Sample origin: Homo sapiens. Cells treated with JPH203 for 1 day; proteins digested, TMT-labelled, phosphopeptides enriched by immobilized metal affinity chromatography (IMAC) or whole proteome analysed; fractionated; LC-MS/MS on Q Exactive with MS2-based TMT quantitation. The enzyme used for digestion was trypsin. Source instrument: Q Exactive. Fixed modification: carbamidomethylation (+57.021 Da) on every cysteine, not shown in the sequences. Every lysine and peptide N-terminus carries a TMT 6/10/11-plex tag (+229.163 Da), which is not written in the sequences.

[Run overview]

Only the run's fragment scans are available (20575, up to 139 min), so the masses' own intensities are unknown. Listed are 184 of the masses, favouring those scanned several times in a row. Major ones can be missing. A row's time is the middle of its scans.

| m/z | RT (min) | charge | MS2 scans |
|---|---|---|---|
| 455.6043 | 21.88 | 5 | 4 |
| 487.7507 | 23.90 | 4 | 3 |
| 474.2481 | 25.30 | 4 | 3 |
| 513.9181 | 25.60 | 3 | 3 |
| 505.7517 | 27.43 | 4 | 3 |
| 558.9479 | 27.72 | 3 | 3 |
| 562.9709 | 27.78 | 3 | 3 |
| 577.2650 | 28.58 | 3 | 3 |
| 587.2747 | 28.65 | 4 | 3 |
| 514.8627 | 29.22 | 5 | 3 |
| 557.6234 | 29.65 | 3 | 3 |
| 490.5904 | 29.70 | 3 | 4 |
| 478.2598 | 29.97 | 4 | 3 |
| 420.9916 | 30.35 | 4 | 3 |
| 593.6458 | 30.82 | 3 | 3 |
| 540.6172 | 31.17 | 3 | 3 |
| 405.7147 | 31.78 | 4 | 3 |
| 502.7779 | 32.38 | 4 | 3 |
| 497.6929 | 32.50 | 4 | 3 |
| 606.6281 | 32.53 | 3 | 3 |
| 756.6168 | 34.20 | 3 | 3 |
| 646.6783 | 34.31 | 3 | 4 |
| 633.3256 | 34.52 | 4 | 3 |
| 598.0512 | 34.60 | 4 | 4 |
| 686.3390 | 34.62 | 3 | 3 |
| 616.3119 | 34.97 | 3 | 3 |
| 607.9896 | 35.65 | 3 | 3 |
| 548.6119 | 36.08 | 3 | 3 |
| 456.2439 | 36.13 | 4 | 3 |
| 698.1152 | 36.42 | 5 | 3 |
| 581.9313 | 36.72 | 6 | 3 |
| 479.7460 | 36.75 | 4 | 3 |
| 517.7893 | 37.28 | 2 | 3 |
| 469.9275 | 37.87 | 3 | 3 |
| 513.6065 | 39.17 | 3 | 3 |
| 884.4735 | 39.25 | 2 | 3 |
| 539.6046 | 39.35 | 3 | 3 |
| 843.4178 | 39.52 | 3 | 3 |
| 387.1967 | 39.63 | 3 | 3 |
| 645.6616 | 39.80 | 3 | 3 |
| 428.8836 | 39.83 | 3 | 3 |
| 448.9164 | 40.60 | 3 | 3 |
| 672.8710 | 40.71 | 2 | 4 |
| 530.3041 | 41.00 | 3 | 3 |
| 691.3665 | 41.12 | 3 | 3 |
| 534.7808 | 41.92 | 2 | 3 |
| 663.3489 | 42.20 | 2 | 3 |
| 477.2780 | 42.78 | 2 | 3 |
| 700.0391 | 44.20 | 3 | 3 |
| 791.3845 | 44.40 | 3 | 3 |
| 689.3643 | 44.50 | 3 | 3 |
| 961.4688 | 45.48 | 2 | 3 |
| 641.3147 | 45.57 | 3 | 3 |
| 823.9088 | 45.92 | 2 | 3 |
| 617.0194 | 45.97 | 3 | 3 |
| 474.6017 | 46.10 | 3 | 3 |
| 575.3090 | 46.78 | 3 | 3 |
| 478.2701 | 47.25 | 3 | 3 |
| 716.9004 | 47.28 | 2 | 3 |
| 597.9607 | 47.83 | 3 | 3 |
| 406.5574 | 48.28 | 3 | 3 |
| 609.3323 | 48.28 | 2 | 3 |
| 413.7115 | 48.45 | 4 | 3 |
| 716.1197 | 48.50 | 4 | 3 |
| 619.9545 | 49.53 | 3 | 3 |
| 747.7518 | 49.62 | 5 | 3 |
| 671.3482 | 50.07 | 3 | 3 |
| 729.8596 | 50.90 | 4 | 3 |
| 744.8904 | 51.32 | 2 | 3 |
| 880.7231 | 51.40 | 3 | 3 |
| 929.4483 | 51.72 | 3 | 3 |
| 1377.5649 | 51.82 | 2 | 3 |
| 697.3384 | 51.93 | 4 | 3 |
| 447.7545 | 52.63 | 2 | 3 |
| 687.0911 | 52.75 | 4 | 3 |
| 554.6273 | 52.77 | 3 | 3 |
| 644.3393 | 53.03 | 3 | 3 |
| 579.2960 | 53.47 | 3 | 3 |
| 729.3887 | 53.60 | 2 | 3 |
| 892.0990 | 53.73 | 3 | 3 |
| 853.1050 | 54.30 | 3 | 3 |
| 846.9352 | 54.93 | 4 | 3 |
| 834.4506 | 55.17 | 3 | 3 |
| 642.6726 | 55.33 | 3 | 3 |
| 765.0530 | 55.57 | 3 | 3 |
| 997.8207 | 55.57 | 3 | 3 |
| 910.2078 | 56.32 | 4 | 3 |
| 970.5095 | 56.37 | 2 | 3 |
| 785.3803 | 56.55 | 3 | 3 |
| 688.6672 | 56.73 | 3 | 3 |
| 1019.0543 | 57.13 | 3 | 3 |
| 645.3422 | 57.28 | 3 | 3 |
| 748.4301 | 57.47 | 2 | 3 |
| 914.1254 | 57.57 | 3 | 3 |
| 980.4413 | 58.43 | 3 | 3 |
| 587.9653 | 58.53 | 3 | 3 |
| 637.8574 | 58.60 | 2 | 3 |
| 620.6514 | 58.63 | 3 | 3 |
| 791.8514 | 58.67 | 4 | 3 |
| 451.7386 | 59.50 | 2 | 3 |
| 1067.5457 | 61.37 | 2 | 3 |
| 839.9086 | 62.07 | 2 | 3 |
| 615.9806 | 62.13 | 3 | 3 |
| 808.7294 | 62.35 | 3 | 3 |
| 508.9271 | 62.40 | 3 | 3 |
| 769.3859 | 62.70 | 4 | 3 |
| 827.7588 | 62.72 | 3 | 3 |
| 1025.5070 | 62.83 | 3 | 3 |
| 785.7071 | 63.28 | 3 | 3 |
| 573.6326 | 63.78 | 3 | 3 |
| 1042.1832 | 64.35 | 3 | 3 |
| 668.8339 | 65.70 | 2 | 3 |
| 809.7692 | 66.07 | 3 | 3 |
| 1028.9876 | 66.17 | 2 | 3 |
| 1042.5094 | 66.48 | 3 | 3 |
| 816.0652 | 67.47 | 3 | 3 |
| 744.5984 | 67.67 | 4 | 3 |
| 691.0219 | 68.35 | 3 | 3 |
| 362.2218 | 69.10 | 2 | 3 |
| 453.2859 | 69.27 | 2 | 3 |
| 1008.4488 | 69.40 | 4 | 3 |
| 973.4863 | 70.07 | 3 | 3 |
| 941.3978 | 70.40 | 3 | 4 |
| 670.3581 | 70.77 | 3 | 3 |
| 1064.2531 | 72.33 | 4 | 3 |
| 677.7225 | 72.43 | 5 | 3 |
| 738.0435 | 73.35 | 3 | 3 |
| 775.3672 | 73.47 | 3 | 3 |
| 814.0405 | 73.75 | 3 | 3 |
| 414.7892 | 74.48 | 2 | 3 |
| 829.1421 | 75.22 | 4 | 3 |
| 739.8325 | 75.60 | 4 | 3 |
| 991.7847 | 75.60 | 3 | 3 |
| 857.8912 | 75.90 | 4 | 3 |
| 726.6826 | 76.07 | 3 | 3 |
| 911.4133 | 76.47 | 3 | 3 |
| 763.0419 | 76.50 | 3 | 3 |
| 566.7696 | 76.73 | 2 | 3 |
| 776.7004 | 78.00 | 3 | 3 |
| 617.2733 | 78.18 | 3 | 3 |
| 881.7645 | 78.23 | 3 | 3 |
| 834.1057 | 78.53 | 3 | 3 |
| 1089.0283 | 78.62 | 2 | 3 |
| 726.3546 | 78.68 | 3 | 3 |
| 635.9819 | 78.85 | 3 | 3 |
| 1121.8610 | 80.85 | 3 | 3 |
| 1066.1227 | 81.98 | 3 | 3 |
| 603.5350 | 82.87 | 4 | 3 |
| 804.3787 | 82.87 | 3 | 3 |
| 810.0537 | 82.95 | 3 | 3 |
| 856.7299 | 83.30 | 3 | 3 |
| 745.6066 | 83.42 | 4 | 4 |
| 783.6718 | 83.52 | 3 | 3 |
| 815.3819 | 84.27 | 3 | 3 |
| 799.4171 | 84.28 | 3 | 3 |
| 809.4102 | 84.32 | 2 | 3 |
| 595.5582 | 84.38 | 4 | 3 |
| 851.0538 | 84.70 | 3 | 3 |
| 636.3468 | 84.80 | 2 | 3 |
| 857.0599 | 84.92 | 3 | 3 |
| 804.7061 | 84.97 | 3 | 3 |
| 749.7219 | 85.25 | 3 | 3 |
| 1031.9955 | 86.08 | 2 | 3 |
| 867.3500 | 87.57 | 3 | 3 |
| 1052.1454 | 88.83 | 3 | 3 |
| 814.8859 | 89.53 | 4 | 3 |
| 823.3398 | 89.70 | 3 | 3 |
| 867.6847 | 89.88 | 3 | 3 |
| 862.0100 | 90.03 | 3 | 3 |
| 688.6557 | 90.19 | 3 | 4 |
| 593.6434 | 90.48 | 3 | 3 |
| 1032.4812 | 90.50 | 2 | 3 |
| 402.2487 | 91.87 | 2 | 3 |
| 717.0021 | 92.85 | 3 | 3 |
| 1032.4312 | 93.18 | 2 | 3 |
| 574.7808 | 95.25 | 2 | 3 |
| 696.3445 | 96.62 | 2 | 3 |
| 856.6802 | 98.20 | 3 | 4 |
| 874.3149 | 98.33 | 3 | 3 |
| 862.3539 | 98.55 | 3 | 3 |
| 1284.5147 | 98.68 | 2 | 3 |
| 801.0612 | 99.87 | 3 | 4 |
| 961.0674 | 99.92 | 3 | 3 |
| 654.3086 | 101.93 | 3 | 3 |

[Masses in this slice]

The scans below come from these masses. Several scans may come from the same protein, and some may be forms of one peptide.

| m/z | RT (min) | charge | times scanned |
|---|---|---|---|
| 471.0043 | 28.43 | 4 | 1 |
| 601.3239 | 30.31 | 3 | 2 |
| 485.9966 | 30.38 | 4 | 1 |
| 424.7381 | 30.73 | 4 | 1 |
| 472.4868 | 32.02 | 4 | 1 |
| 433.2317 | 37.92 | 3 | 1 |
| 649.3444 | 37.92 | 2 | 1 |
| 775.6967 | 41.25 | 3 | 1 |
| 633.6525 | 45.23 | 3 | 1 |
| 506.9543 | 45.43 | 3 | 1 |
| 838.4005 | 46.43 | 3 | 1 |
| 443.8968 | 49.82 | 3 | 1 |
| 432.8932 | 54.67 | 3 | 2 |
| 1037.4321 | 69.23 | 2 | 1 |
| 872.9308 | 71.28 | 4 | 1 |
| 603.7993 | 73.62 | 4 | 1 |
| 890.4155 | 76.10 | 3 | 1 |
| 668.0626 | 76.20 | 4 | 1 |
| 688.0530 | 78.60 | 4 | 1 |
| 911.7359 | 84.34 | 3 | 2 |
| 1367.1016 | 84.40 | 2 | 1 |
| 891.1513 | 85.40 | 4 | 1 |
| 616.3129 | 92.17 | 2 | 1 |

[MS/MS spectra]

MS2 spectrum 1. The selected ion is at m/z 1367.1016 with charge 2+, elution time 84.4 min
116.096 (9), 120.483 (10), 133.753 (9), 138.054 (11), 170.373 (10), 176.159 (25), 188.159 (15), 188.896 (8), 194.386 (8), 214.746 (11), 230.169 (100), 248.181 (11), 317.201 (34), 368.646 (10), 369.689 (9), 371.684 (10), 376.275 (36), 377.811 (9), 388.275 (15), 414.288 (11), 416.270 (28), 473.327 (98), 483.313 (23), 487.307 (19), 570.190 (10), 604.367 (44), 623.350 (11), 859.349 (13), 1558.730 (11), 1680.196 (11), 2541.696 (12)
Fragment annotation:
376.275: y1 +K
473.327: y2 +P
604.367: y3 +M
317.201: b1 +S
416.270: b2 +V
487.307: b3 +A
388.275: a2
230.169: tag ion
Rank 1: SVAS(+79.97)NQSEMEFSS(+79.97)LQDMPK 0.20; alternatively SVAS(+79.97)NQSEMEFS(+79.97)SLQDMPK 0.15; alternatively SVASNQS(+79.97)EMEFSS(+79.97)LQDMPK 0.15; alternatively SVAS(+79.97)NQS(+79.97)EMEFSSLQDMPK 0.15
The site of the modification is ambiguous.
From: Cell cycle and apoptosis regulator protein 2 (CCAR2, Q8N163), if the peptide is right

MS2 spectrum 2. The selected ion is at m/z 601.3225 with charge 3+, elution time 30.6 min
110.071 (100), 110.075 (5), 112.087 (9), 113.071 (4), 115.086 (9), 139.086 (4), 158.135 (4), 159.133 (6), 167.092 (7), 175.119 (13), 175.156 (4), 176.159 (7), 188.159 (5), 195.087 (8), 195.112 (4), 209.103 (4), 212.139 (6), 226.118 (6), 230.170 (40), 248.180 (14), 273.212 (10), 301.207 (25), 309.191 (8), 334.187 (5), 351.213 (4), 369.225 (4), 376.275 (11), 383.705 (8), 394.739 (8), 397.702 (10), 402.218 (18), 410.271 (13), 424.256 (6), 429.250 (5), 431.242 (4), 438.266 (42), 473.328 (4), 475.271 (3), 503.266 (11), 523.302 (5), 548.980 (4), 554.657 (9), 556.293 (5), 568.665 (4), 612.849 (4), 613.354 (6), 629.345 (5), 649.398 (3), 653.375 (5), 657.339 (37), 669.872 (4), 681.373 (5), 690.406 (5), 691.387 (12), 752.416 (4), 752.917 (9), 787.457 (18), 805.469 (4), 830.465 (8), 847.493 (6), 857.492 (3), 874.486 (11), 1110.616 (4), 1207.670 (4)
Fragment annotation:
175.119: y1 +R
847.493: y7
301.207: b1 +A
438.266: b2 +H
394.739: b5^2+ +PPR
830.465: y7-17
857.492: b6-98
429.250: b6-98^2+
273.212: a1
410.271: a2
568.665: precursor-98^3+
351.213: internal PPR
110.071: Imm-H
112.087: Imm-R-17
230.170: tag ion
Rank 1: AHPPRS(+79.97)PPPRPQR 0.99
From: Leucine-rich repeat and fibronectin type-III domain-containing protein 4 (LRFN4, Q6PJG9)

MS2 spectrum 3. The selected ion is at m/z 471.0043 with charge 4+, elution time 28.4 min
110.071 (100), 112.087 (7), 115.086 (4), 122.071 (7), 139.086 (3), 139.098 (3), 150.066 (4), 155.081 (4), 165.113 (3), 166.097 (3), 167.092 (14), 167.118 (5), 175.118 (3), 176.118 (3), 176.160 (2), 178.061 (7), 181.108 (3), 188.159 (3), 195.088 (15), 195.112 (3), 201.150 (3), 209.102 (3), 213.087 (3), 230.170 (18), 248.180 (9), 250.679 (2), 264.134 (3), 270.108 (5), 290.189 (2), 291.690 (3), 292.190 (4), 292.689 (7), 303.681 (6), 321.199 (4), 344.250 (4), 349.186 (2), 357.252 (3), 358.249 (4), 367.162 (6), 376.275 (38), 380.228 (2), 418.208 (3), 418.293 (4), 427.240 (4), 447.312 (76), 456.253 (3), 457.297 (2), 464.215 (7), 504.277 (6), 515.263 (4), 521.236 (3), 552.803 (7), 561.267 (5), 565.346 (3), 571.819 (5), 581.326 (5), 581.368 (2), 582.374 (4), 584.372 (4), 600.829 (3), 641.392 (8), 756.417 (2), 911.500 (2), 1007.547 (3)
Fragment annotation:
376.275: y1 +K
447.312: y2 +A
584.372: y3 +H
292.689: y3^2+
641.392: y4 +G
321.199: y4^2+
155.081: internal PG
167.092: internal GH-28
181.108: internal HA-28
195.088: internal GH
209.102: internal HA
427.240: internal VPVM
110.071: Imm-H
230.170: tag ion
Rank 1: MLY(+79.97)VPVMPGHAK 0.90
From: Ubiquitin-like modifier-activating enzyme 6 (UBA6, A0AVT1)

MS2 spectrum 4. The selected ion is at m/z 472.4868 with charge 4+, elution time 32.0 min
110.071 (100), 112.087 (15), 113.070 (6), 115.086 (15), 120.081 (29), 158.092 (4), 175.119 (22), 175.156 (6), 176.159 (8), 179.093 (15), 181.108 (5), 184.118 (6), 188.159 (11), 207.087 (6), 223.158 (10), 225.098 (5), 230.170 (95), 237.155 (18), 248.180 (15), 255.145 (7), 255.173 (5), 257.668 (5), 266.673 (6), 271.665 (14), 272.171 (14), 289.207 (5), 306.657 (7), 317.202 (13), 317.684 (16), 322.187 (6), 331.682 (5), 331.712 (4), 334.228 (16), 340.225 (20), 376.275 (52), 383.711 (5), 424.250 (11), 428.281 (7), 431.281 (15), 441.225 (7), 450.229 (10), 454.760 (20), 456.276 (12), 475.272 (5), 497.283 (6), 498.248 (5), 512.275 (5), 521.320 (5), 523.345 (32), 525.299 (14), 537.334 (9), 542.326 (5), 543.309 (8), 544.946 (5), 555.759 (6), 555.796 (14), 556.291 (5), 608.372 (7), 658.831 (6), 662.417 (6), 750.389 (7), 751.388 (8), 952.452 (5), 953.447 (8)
Fragment annotation:
376.275: y1 +K
523.345: y2 +F
340.225: y3^2+ +R
454.760: y5^2+ +ND
512.275: y6^2+ +D
555.796: y7^2+ +S
317.202: b1 +S
237.155: b2^2+ +R
662.417: y3-17
331.712: y3-17^2+
658.831: y9-98^2+
456.276: b2-17
542.326: b3-98
271.665: b3-98^2+
383.711: b5-98^2+
441.225: b6-98^2+
498.248: b7-98^2+
555.759: b8-98^2+
289.207: a1
207.087: internal HS-18
225.098: internal HS
110.071: Imm-H
112.087: Imm-R-17
120.081: Imm-F
230.170: tag ion
Rank 1: SRS(+79.97)HSDNDRFK 0.90; alternatively SRSHS(+79.97)DNDRFK 0.10
The site of the modification is ambiguous.
From: Serine/arginine-rich splicing factor 10 (SRSF10, O75494)

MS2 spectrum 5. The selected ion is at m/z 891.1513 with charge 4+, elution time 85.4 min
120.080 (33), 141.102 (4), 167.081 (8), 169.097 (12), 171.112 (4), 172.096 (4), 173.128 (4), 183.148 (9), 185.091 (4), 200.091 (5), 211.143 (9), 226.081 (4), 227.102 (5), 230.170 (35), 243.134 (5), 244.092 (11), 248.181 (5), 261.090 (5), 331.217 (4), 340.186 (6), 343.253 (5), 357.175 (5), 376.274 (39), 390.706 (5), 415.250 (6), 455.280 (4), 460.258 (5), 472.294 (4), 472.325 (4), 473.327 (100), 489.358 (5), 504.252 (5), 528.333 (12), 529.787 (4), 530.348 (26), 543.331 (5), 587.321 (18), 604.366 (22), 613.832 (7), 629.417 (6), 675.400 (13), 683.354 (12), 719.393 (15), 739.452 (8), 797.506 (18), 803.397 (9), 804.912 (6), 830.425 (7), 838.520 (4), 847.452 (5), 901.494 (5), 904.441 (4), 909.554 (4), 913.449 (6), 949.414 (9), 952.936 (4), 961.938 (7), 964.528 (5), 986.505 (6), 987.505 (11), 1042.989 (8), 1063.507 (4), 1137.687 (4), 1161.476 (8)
Fragment annotation:
376.274: y1 +K
473.327: y2 +P
604.366: y3 +M
719.393: y4 +D
847.452: y5 +Q
343.253: b1 +L
472.294: b2 +E
587.321: b3 +D
803.397: b5 +SE
529.787: b7^2+ +VR
830.425: y5-17
613.832: b9-98^2+
961.938: b15-98^2+
171.112: internal VA
244.092: internal QD
261.090: internal EM
357.175: internal LQD
120.080: Imm-F
230.170: tag ion
Rank 1: LEDSEVRS(+79.97)VAS(+79.97)NQSEMEFSSLQDMPK 0.45; alternatively LEDSEVRS(+79.97)VASNQS(+79.97)EMEFSSLQDMPK 0.25; alternatively LEDSEVRSVAS(+79.97)NQS(+79.97)EMEFSSLQDMPK 0.05
The site of the modification is ambiguous.
From: Cell cycle and apoptosis regulator protein 2 (CCAR2, Q8N163), if the peptide is right

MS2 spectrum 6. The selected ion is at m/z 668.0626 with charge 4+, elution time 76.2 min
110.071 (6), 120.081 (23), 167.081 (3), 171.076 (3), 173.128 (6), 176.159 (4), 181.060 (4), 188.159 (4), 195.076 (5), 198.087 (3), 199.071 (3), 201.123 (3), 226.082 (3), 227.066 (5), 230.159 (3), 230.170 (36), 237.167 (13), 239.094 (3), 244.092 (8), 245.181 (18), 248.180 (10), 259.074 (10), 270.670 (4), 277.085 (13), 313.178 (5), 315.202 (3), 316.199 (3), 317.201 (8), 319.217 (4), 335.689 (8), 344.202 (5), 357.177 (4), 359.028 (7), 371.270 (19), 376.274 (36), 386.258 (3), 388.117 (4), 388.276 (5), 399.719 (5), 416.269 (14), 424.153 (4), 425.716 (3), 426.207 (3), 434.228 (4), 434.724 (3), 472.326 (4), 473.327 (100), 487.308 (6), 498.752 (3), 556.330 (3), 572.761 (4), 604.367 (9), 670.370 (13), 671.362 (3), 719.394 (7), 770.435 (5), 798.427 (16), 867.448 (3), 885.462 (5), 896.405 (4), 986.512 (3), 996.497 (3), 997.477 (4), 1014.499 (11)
Fragment annotation:
376.274: y1 +K
473.327: y2 +P
237.167: y2^2+
604.367: y3 +M
719.394: y4 +D
317.201: b1 +S
416.269: b2 +V
487.308: b3 +A
896.405: b6 +S(+79.97)NQ
556.330: b4-98
670.370: b5-98
798.427: b6-98
885.462: b7-98
1014.499: b8-98
388.276: a2
173.128: internal SL-28
201.123: internal SL
244.092: internal QD
259.074: internal EM(+15.99)-18
277.085: internal EM(+15.99)
357.177: internal LQD
424.153: internal M(+15.99)EF
120.081: Imm-F
230.170: tag ion
Rank 1: SVAS(+79.97)NQSEM(+15.99)EFSSLQDMPK 0.99
From: Cell cycle and apoptosis regulator protein 2 (CCAR2, Q8N163)

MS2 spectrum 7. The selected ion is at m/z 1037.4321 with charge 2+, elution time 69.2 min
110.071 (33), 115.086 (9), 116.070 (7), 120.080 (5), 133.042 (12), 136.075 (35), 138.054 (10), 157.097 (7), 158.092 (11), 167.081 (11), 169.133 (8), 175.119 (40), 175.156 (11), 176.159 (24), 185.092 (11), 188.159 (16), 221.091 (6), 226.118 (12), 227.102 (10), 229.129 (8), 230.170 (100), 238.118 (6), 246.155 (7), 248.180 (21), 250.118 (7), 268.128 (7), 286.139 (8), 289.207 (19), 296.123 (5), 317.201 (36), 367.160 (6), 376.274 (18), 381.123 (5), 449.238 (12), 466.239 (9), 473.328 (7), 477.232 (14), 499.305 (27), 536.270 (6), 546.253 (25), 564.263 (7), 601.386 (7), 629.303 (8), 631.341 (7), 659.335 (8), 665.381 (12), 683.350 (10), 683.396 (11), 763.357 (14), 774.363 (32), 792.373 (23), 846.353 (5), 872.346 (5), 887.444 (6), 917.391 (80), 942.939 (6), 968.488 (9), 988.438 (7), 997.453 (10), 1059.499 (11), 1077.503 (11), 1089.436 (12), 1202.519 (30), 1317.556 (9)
Fragment annotation:
175.119: y1 +R
246.155: y2 +A
466.239: y4 +GY
629.303: y5 +Y
846.353: y7 +GC
917.391: y8 +A
1089.436: y10 +GD
1202.519: y11 +L
1317.556: y12 +D
317.201: b1 +S
477.232: b2 +C
872.346: b5 +S(+79.97)LD
158.092: y1-17
229.129: y2-17
546.253: b3-98
659.335: b4-98
774.363: b5-98
887.444: b6-98
1059.499: b8-98
289.207: a1
449.238: a2
988.438: precursor-98^2+
221.091: internal YG
286.139: internal DLG
381.123: internal GCY
133.042: Imm-C(cam)
136.075: Imm-Y
230.170: tag ion
Rank 1: SCS(+79.97)LDLGDAGCYGYAR 0.99
From: Leucine-rich repeat and fibronectin type-III domain-containing protein 4 (LRFN4, Q6PJG9)

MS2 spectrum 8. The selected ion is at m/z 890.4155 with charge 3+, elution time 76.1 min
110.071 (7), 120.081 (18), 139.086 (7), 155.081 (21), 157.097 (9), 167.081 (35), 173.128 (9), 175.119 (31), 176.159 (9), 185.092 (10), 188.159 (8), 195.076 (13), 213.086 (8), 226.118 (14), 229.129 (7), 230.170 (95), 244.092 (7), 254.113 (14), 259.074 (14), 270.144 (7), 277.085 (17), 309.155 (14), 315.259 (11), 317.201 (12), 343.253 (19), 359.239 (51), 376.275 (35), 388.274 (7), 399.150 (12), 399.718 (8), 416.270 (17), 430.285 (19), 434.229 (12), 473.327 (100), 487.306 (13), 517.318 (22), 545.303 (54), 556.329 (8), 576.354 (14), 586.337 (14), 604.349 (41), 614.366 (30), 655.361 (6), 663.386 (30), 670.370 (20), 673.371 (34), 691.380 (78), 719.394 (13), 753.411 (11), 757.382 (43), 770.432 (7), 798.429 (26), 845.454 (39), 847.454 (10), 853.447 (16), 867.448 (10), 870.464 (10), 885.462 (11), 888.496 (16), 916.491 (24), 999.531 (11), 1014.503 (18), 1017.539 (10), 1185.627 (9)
The same neutral mass as scan 6, at another charge and at about the same time. The peaks in common include that scan's b1, b2, b3, y1, y2 and y4.
Fragment annotation:
376.275: y1 +K
473.327: y2 +P
719.394: y4 +DM
847.454: y5 +Q
317.201: b1 +S
416.270: b2 +V
487.306: b3 +A
556.329: b4-98
670.370: b5-98
798.429: b6-98
885.462: b7-98
1014.503: b8-98
388.274: a2
120.081: Imm-F
230.170: tag ion
Rank 1: SVAS(+79.97)NQSEM(+15.99)EFSSLQDMPK 0.98
From: Cell cycle and apoptosis regulator protein 2 (CCAR2, Q8N163)

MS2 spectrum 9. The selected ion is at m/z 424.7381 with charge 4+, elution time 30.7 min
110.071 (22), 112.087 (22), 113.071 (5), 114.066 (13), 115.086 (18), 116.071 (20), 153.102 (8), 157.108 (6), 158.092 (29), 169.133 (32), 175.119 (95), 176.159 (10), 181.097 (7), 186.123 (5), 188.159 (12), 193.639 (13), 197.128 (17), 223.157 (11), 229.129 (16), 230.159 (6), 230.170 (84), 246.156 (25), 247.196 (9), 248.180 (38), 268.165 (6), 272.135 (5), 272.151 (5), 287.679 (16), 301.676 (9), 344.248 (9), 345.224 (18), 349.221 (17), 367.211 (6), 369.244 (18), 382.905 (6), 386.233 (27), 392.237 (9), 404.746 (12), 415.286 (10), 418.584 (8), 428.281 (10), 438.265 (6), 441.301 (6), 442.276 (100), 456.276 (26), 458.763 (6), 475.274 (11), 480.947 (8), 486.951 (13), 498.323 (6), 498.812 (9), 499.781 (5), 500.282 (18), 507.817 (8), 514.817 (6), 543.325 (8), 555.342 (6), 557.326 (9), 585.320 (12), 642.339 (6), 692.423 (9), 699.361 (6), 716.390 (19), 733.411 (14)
Fragment annotation:
175.119: y1 +R
246.156: y2 +A
345.224: y3 +V
442.276: y4 +P
193.639: b1^2+ +R
301.676: b3^2+ +SE
716.390: b5 +GG
157.108: y1-18
158.092: y1-17
229.129: y2-17
498.812: y8-98^2+
456.276: b2-17
585.320: b3-17
642.339: b4-17
699.361: b5-17
268.165: internal PVA
112.087: Imm-R-17
230.170: tag ion
Rank 1: RSEGGKT(+79.97)PVAR 0.99
From: Isoform 4 of Inhibitor of nuclear factor kappa-B kinase-interacting protein (IKBIP, Q70UQ0-4) (or a close relative)

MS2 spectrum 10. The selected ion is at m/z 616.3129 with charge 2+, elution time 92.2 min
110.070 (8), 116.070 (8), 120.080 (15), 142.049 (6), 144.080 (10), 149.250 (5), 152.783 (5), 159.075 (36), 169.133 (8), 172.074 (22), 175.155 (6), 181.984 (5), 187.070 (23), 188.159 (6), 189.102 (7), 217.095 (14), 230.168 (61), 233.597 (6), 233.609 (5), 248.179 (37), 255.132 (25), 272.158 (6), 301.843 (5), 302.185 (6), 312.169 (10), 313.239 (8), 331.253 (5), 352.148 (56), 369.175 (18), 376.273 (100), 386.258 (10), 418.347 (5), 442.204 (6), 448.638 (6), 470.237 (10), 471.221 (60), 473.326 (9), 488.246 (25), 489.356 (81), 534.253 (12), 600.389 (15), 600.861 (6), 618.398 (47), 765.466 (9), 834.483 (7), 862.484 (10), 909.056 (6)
Fragment annotation: no assignments
Rank 1: no confident match

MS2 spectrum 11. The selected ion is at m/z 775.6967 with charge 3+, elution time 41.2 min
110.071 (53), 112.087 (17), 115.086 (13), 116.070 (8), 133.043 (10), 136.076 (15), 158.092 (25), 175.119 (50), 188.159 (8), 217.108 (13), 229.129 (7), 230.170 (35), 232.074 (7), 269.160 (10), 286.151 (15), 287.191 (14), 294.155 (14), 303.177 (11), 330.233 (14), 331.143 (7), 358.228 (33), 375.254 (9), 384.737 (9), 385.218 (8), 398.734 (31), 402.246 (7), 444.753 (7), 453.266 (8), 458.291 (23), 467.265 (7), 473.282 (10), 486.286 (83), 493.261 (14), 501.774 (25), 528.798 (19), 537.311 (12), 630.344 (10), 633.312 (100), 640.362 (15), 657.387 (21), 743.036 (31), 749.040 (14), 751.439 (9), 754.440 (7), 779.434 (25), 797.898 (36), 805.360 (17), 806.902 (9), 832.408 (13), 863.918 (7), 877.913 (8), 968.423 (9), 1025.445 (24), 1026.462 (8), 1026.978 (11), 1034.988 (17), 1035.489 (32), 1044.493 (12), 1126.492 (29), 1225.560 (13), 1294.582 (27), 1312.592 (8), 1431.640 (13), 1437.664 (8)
Fragment annotation:
175.119: y1 +R
303.177: y3 +GA
402.246: y4 +V
473.282: y5 +A
633.312: y6 +C
805.360: y8 +GD
968.423: y9 +Y
1025.445: y10 +G
1126.492: y11 +T
1225.560: y12 +V
287.191: b1 +G
358.228: b2 +A
486.286: b3 +Q
640.362: b5 +PG
398.734: b6^2+ +R
467.265: b7^2+ +H
158.092: y1-17
229.129: y2-17
286.151: y3-17
385.218: y4-17
1294.582: y13-98
1431.640: y14-98
779.434: b6-17
501.774: b8-98^2+
630.344: b11-98^2+
797.898: b14-98^2+
877.913: b15-98^2+
330.233: a2
458.291: a3
743.036: precursor-98^3+
232.074: internal CA
331.143: internal CAV
110.071: Imm-H
112.087: Imm-R-17
133.043: Imm-C(cam)
136.076: Imm-Y
230.170: tag ion
Rank 1: GAQPGRHS(+79.97)VTGYGDCAVGAR 0.99
From: LIM domain-containing protein ajuba (AJUBA, Q96IF1)

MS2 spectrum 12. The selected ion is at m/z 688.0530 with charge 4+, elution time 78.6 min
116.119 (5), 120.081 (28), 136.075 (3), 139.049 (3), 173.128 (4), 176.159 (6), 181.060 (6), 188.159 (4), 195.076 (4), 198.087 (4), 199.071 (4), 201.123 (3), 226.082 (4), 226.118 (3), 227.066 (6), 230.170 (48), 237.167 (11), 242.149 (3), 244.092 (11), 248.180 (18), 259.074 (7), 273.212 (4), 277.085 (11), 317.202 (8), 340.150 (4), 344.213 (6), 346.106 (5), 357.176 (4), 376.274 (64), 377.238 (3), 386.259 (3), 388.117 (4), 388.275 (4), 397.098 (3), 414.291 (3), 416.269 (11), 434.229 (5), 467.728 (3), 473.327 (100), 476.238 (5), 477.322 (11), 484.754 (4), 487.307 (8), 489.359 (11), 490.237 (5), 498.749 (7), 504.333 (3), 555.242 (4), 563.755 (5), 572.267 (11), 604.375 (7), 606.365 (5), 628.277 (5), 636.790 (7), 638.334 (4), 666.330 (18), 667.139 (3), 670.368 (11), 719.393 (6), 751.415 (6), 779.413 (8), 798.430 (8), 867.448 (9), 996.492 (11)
Fragment annotation:
376.274: y1 +K
473.327: y2 +P
237.167: y2^2+
719.393: y4 +DM
317.202: b1 +S
416.269: b2 +V
487.307: b3 +A
670.368: b5-98
798.430: b6-98
388.275: a2
173.128: internal SL-28
201.123: internal SL
242.149: internal LQ
244.092: internal QD
259.074: internal EM(+15.99)-18
277.085: internal EM(+15.99)
357.176: internal LQD
120.081: Imm-F
230.170: tag ion
Rank 1: SVAS(+79.97)NQS(+79.97)EM(+15.99)EFSSLQDMPK 0.45; alternatively SVAS(+79.97)NQSEM(+15.99)EFSS(+79.97)LQDMPK 0.25; alternatively SVAS(+79.97)NQSEM(+15.99)EFS(+79.97)SLQDMPK 0.20
The site of the modification is ambiguous.
From: Cell cycle and apoptosis regulator protein 2 (CCAR2, Q8N163)

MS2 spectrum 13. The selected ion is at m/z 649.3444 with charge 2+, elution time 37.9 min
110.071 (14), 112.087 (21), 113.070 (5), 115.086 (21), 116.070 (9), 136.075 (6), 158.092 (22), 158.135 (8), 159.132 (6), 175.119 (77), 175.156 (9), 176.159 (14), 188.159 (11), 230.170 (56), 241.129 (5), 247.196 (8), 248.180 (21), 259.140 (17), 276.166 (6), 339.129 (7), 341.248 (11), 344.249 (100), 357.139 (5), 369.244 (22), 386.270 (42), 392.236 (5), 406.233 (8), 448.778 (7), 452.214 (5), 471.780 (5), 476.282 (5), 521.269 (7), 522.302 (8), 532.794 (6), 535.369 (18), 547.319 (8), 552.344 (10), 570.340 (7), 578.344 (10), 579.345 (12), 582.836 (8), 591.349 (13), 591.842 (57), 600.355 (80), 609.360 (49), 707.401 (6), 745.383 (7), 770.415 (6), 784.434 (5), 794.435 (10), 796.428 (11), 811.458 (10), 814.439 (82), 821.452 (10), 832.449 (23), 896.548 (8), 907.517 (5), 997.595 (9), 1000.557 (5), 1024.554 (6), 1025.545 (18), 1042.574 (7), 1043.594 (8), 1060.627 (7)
Fragment annotation:
175.119: y1 +R
276.166: y2 +T
476.282: y4 +SL
547.319: y5 +A
386.270: b1 +R
158.092: y1-17
259.140: y2-17
814.439: y8-98
552.344: b3-98
811.458: b6-98
406.233: b6-98^2+
600.355: precursor-98^2+
112.087: Imm-R-17
230.170: tag ion
Rank 1: RPS(+79.97)TASLTR 0.75; alternatively RPST(+79.97)ASLTR 0.25
The site of the modification is ambiguous.
From: Uncharacterized protein DKFZp434B061 (Q9UF83)

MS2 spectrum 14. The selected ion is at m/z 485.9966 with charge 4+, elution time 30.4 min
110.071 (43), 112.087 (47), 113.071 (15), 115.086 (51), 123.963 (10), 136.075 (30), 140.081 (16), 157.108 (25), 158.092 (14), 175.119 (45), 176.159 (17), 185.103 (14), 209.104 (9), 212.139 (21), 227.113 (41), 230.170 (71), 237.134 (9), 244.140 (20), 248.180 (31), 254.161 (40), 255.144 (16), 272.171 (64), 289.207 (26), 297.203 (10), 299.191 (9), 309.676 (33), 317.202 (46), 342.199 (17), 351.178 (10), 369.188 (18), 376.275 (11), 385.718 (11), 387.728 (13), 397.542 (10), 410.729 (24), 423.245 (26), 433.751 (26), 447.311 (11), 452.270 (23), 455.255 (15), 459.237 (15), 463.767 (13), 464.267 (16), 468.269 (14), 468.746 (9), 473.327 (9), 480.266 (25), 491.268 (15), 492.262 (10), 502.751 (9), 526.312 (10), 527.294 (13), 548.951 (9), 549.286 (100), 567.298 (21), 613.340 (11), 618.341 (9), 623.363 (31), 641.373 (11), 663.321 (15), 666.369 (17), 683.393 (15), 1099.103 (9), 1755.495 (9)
Fragment annotation:
175.119: y1 +R
272.171: y2 +P
683.393: y6
342.199: y6^2+
317.202: b1 +S
480.266: b2 +Y
567.298: b3 +S
410.729: b5^2+ +PR
157.108: y1-18
158.092: y1-17
254.161: y2-18
255.144: y2-17
468.269: y4-17
666.369: y6-17
549.286: b3-18
459.237: b6-18^2+
502.751: b7-98^2+
289.207: a1
452.270: a2
369.188: internal PRN(+0.98)
112.087: Imm-R-17
136.075: Imm-Y
230.170: tag ion
Rank 1: SYSPRN(+0.98)S(+79.97)RPTGRPR 0.55; alternatively SYSPRNS(+79.97)RPTGRPR selected as M+1 0.20; alternatively SYS(+79.97)PRNSRPTGRPR selected as M+1 0.15
From: Serine/arginine-rich splicing factor 10 (SRSF10, O75494)

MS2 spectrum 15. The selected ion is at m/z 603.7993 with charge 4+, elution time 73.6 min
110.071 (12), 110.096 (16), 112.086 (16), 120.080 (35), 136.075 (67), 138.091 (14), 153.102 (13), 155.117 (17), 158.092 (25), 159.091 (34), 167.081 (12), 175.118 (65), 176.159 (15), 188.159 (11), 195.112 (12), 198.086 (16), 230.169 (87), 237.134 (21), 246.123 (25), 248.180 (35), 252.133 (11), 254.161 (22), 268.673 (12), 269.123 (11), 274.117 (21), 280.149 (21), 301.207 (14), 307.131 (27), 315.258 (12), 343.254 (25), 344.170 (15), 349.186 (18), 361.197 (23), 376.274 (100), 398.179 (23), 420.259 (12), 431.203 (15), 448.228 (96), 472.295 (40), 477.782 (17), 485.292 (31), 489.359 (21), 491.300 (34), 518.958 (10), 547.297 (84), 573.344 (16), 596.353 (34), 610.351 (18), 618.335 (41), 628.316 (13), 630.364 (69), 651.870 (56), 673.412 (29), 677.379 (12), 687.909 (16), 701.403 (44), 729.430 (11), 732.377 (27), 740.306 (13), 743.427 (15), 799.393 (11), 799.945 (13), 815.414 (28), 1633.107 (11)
Fragment annotation:
175.118: y1 +R
361.197: y2 +W
448.228: y3 +S
547.297: y4 +V
618.335: y5 +A
732.377: y6 +N
343.254: b1 +L
472.295: b2 +E
573.344: b3 +T
630.364: b4 +G
701.403: b5 +A
477.782: b7^2+ +PR
610.351: b10^2+ +PPA
158.092: y1-17
344.170: y2-17
431.203: y3-17
815.414: y7-98
651.870: b11-98^2+
315.258: a1
195.112: internal PP
246.123: internal SW-28
254.161: internal PR
274.117: internal SW
112.086: Imm-R-17
159.091: Imm-W
230.169: tag ion
Rank 1: LETGAPRPPAT(+79.97)VT(+79.97)NAVSWR 0.99
From: AP-1 complex subunit mu-1 (AP1M1, Q9BXS5)

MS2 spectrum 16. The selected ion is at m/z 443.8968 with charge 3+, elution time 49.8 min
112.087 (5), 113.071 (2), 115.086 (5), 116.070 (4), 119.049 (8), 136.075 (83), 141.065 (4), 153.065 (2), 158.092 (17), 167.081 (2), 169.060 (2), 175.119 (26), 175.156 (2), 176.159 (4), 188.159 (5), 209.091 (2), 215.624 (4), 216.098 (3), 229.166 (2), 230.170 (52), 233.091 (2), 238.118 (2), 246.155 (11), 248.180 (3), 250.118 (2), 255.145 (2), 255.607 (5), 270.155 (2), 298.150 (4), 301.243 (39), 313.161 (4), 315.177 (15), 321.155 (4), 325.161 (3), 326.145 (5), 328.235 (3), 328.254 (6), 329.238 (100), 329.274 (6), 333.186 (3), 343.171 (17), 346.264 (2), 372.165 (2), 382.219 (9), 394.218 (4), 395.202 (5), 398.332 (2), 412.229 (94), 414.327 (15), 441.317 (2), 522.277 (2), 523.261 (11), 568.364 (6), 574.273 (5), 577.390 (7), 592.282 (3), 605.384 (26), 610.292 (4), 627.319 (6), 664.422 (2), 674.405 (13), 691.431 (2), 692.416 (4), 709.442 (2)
Fragment annotation:
175.119: y1 +R
246.155: y2 +A
255.607: y4^2+ +PS(+79.97)
329.238: b1 +V
605.384: b3 +IY
692.416: b4 +S
158.092: y1-17
315.177: y3-98
412.229: y4-98
627.319: y6-98
674.405: b4-18
301.243: a1
414.327: a2
577.390: a3
664.422: a4
216.098: internal SQ
112.087: Imm-R-17
136.075: Imm-Y
230.170: tag ion
Rank 1: VIYSQPS(+79.97)AR 0.95
From: Junctional adhesion molecule A (F11R, Q9Y624)

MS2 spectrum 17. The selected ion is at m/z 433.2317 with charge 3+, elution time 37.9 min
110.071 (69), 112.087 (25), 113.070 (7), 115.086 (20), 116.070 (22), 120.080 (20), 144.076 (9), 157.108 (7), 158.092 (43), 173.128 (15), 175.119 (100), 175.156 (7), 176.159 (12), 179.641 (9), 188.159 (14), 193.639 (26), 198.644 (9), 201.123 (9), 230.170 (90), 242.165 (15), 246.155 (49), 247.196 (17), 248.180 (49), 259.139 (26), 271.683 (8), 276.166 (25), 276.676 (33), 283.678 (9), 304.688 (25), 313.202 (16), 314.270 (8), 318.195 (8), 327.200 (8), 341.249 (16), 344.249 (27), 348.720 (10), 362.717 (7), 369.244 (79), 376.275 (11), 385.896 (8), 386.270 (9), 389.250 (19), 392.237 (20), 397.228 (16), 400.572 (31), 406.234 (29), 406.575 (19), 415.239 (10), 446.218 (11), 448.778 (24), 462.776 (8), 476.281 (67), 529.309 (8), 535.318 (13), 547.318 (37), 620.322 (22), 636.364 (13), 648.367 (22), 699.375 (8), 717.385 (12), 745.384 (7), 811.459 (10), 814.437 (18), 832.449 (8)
Fragment annotation:
175.119: y1 +R
276.166: y2 +T
389.250: y3 +L
476.281: y4 +S
547.318: y5 +A
648.367: y6 +T
386.270: b1 +R
193.639: b1^2+
242.165: b2^2+ +P
157.108: y1-18
158.092: y1-17
259.139: y2-17
529.309: y5-18
717.385: y7-98
814.437: y8-98
276.676: b3-98^2+
327.200: b4-98^2+
362.717: b5-98^2+
811.459: b6-98
406.234: b6-98^2+
446.218: b6-18^2+
462.776: b7-98^2+
400.572: precursor-98^3+
173.128: internal SL-28
201.123: internal SL
112.087: Imm-R-17
230.170: tag ion
Rank 1: RPS(+79.97)TASLTR 0.99
From: Uncharacterized protein DKFZp434B061 (Q9UF83)

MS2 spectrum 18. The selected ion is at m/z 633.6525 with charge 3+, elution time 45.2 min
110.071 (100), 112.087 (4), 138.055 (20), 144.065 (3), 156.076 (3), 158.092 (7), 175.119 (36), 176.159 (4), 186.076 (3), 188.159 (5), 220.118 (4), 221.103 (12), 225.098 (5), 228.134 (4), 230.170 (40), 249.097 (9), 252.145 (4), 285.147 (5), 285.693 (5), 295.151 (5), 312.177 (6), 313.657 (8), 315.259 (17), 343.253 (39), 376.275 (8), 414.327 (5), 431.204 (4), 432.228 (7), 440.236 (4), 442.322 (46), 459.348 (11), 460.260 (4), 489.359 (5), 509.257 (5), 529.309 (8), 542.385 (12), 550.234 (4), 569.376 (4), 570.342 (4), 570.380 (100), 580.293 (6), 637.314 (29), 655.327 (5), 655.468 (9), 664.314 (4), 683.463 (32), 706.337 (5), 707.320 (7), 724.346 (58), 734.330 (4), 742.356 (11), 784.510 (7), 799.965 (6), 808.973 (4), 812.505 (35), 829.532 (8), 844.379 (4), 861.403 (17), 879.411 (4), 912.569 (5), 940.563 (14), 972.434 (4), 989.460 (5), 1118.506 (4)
Fragment annotation:
175.119: y1 +R
312.177: y2 +H
440.236: y3 +Q
343.253: b1 +I
442.322: b2 +V
570.380: b3 +Q
683.463: b4 +I
812.505: b5 +E
940.563: b6 +Q
158.092: y1-17
295.151: y2-17
509.257: y4-98
580.293: y5-98
637.314: y6-98
724.346: y7-98
861.403: y8-98
431.204: y8-98^2+
989.460: y9-98
1118.506: y10-98
315.259: a1
414.327: a2
542.385: a3
655.468: a4
784.510: a5
912.569: a6
225.098: internal HS
228.134: internal VQ
110.071: Imm-H
112.087: Imm-R-17
230.170: tag ion
Rank 1: IVQIEQHSGAS(+79.97)QHR 0.98
From: Intermembrane lipid transfer protein VPS13B (VPS13B, Q7Z7G8)

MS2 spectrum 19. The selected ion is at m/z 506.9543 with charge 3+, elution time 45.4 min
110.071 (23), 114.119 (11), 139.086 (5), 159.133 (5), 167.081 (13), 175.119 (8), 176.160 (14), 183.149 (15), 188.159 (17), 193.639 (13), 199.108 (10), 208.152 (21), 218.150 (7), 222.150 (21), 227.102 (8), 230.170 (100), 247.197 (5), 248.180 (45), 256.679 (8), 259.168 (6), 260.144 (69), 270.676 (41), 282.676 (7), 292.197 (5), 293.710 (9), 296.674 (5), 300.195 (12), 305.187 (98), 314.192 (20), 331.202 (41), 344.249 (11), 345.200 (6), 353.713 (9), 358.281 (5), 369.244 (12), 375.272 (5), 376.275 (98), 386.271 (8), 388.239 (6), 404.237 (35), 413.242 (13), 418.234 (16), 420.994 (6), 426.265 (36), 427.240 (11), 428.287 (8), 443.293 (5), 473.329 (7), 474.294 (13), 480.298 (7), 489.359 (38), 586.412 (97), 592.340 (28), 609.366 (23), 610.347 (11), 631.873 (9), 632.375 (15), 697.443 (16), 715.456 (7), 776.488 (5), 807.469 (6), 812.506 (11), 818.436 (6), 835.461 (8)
Fragment annotation:
376.275: y1 +K
489.359: y2 +L
586.412: y3 +P
293.710: y3^2+
715.456: y4 +E
812.506: y5 +P
386.271: b1 +R
193.639: b1^2+
443.293: b2 +G
222.150: b2^2+
270.676: b3^2+ +P
697.443: y4-18
426.265: b2-17
609.366: b4-98
305.187: b4-98^2+
353.713: b5-98^2+
835.461: b6-98
418.234: b6-98^2+
474.294: precursor-98^3+
199.108: internal PE-28
227.102: internal PE
230.170: tag ion
Rank 1: RGPS(+79.97)PEPLK 0.99
From: Centromere protein I (CENPI, Q92674)

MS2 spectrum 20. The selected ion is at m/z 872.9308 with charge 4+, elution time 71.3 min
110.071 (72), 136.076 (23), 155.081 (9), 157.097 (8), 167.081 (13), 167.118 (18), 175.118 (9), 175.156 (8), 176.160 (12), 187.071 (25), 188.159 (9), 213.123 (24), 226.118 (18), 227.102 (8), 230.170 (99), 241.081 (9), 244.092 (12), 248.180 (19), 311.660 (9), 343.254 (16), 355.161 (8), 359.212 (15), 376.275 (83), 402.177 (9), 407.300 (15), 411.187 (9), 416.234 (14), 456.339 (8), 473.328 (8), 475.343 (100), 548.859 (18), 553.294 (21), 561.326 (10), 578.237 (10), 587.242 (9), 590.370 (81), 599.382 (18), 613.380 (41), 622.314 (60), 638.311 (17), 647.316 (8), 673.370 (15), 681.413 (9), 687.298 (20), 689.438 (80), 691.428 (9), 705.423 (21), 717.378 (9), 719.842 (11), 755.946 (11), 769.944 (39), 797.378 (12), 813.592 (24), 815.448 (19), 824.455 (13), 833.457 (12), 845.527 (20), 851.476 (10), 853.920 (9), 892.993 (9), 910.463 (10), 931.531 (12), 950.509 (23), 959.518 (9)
Fragment annotation:
376.275: y1 +K
475.343: y2 +V
590.370: y3 +D
689.438: y4 +V
845.527: y6 +GV
359.212: b1 +E
416.234: b2 +G
553.294: b3 +H
622.314: b4-98
311.660: b4-98^2+
587.242: b9-18^2+
647.316: b11-98^2+
687.298: b11-18^2+
797.378: b13-98^2+
853.920: b14-98^2+
910.463: b15-98^2+
155.081: internal GP
157.097: internal GV
187.071: internal EG
226.118: internal PQ
227.102: internal PE
244.092: internal GEG
355.161: internal PQE
402.177: internal TYH
110.071: Imm-H
136.076: Imm-Y
230.170: tag ion
Rank 1: EGHS(+79.97)PEGSTVTYHLLGPQEEGEGVVDVK 0.90
From: Peroxisomal membrane protein PEX14 (PEX14, O75381)

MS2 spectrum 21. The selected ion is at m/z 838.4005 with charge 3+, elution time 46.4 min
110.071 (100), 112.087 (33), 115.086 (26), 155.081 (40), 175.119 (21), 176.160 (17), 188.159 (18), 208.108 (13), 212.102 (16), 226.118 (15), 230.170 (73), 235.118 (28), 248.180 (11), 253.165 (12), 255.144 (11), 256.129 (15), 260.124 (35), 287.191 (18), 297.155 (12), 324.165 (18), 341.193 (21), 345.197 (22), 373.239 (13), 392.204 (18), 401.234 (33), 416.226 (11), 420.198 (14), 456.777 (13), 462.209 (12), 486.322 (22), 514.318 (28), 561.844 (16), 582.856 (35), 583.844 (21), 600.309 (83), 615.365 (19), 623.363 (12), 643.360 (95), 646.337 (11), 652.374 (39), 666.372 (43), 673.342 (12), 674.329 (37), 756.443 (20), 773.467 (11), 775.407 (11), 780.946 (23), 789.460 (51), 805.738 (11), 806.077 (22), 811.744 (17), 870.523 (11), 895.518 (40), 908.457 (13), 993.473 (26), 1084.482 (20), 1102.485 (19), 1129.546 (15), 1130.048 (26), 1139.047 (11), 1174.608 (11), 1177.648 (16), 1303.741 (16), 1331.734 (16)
Fragment annotation:
260.124: y3 +PGS
416.226: y4 +R
600.309: y6 +PS
287.191: b1 +G
401.234: b2 +N
514.318: b3 +L
643.360: b4 +E
756.443: b5 +L
456.777: b6^2+ +R
1331.734: b11
666.372: b11^2+
1084.482: y11-98
895.518: b6-17
1177.648: b10-17
908.457: b16-98^2+
373.239: a2
486.322: a3
615.365: a4
1303.741: a11
805.738: precursor-98^3+
155.081: internal PG
212.102: internal PGG
235.118: internal HP
256.129: internal PGT
341.193: internal PSR
420.198: internal PGGAH
110.071: Imm-H
112.087: Imm-R-17
230.170: tag ion
806.077: precursor-98^3+ iso1
Rank 1: GNLELRPGGAHPGTCS(+79.97)PSRPGS 0.85
From: CDK5 regulatory subunit-associated protein 2 (CDK5RAP2, Q96SN8)

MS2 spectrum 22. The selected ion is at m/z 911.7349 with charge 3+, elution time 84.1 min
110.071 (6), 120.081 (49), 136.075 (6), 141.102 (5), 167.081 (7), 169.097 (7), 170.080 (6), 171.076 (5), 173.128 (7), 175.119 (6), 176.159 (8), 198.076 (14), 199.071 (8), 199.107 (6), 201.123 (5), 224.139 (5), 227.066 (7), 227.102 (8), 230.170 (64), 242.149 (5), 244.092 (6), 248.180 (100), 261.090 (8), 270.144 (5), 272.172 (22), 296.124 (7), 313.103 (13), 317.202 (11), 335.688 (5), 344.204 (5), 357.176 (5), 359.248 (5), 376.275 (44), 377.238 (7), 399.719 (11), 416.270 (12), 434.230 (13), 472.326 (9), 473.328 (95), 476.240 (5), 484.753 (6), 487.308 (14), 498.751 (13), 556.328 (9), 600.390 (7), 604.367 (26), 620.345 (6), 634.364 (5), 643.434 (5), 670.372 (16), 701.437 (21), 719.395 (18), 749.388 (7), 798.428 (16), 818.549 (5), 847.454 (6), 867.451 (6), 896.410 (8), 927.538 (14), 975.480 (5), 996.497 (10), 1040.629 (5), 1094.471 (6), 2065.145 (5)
Against scan 8, the neutral mass is about 63.96 Da heavier. The peaks in common include scan 8's b1, b2, b3, y1, y2, y4 and y5.
Fragment annotation:
376.275: y1 +K
473.328: y2 +P
604.367: y3 +M
719.395: y4 +D
847.454: y5 +Q
317.202: b1 +S
416.270: b2 +V
487.308: b3 +A
896.410: b6 +S(+79.97)NQ
359.248: y1-17
556.328: b4-98
670.372: b5-98
798.428: b6-98
1094.471: b8-98
357.176: internal LQD
120.081: Imm-F
230.170: tag ion
Rank 1: SVAS(+79.97)NQS(+79.97)EMEFSSLQDMPK 0.70; alternatively SVAS(+79.97)NQSEMEFS(+79.97)SLQDMPK 0.15; alternatively SVAS(+79.97)NQSEMEFSS(+79.97)LQDMPK 0.10
The site of the modification is ambiguous.
From: Cell cycle and apoptosis regulator protein 2 (CCAR2, Q8N163)

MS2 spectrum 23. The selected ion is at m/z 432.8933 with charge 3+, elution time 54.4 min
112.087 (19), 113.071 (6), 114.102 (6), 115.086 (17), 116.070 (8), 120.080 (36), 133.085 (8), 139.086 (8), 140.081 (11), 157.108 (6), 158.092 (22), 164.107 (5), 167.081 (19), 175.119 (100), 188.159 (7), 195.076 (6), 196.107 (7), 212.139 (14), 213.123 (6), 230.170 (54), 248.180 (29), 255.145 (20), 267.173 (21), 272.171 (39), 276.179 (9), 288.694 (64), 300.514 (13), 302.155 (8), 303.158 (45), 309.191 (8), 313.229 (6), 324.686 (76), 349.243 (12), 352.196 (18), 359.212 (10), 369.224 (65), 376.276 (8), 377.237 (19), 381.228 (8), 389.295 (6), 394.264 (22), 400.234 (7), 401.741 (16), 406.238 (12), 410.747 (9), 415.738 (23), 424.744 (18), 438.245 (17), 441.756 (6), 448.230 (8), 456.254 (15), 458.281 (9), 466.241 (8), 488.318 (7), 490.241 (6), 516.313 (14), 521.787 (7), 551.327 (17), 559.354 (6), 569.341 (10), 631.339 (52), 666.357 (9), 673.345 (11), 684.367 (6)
Fragment annotation:
175.119: y1 +R
272.171: y2 +P
369.224: y3 +P
377.237: b1 +F
267.173: b2^2+ +R
324.686: b3^2+ +D
381.228: b4^2+ +L
157.108: y1-18
158.092: y1-17
255.145: y2-17
352.196: y3-17
438.245: y4-98
551.327: y5-98
666.357: y6-98
516.313: b2-17
631.339: b3-17
415.738: b5-98^2+
349.243: a1
400.234: precursor-98^3+
112.087: Imm-R-17
120.080: Imm-F
230.170: tag ion
Rank 1: FRDLS(+79.97)PPR 0.99
From: CDK5 regulatory subunit-associated protein 2 (CDK5RAP2, Q96SN8)

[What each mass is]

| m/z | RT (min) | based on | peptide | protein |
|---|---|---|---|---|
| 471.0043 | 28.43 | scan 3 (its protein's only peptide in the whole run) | MLY(+79.97)VPVMPGHAK | UBA6 (rests on one peptide) |
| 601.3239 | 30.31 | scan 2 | AHPPRS(+79.97)PPPRPQR | LRFN4 |
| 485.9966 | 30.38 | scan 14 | SYSPRN(+0.98)S(+79.97)RPTGRPR (modification uncertain) | SRSF10 |
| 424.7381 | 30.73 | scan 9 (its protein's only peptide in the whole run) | RSEGGKT(+79.97)PVAR | IKBIP (or a close relative) (rests on one peptide) |
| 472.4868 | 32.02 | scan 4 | SRS(+79.97)HSDNDRFK (site uncertain) | SRSF10 |
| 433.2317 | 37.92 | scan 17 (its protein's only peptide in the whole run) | RPS(+79.97)TASLTR | Uncharacterized protein DKFZp434B061 (Q9UF83) (rests on one peptide) |
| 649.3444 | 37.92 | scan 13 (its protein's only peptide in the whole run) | RPS(+79.97)TASLTR (site uncertain) | Uncharacterized protein DKFZp434B061 (Q9UF83) (rests on one peptide) |
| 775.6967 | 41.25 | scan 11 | GAQPGRHS(+79.97)VTGYGDCAVGAR | AJUBA |
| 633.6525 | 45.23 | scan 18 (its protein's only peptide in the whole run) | IVQIEQHSGAS(+79.97)QHR | VPS13B (rests on one peptide) |
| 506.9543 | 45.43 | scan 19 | RGPS(+79.97)PEPLK | CENPI |
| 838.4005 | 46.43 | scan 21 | GNLELRPGGAHPGTCS(+79.97)PSRPGS | CDK5RAP2 |
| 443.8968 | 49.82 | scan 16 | VIYSQPS(+79.97)AR | F11R |
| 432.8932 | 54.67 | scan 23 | FRDLS(+79.97)PPR | CDK5RAP2 |
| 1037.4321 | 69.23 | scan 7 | SCS(+79.97)LDLGDAGCYGYAR | LRFN4 |
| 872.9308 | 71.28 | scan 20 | EGHS(+79.97)PEGSTVTYHLLGPQEEGEGVVDVK | PEX14 |
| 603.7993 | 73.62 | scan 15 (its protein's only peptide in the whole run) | LETGAPRPPAT(+79.97)VT(+79.97)NAVSWR | AP1M1 (rests on one peptide) |
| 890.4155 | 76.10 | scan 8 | SVAS(+79.97)NQSEM(+15.99)EFSSLQDMPK | CCAR2 |
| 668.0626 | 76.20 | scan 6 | SVAS(+79.97)NQSEM(+15.99)EFSSLQDMPK | CCAR2 |
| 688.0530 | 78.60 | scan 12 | SVAS(+79.97)NQS(+79.97)EM(+15.99)EFSSLQDMPK (site uncertain) | CCAR2 |
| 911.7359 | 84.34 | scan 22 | SVAS(+79.97)NQS(+79.97)EMEFSSLQDMPK (site uncertain) | CCAR2 |
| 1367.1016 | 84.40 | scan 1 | SVAS(+79.97)NQSEMEFSS(+79.97)LQDMPK (only a guess) | CCAR2, if the peptide is right |
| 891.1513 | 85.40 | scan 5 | LEDSEVRS(+79.97)VAS(+79.97)NQSEMEFSSLQDMPK (only a guess) | CCAR2, if the peptide is right |
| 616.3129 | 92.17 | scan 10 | unassigned | - |

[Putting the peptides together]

- Scans 2 and 7: 2 peptides of Leucine-rich repeat and fibronectin type-III domain-containing protein 4 (LRFN4, Q6PJG9). These scans cover residues 570-598 of its 635 residues.
- Scans 4 and 14: 2 peptides of Serine/arginine-rich splicing factor 10 (SRSF10, O75494). These scans cover residues 141-154 and 156-166 of its 262 residues.
- Scans 21 and 23: 2 peptides of CDK5 regulatory subunit-associated protein 2 (CDK5RAP2, Q96SN8). These scans cover residues 1234-1241 and 1872-1893 of its 1893 residues.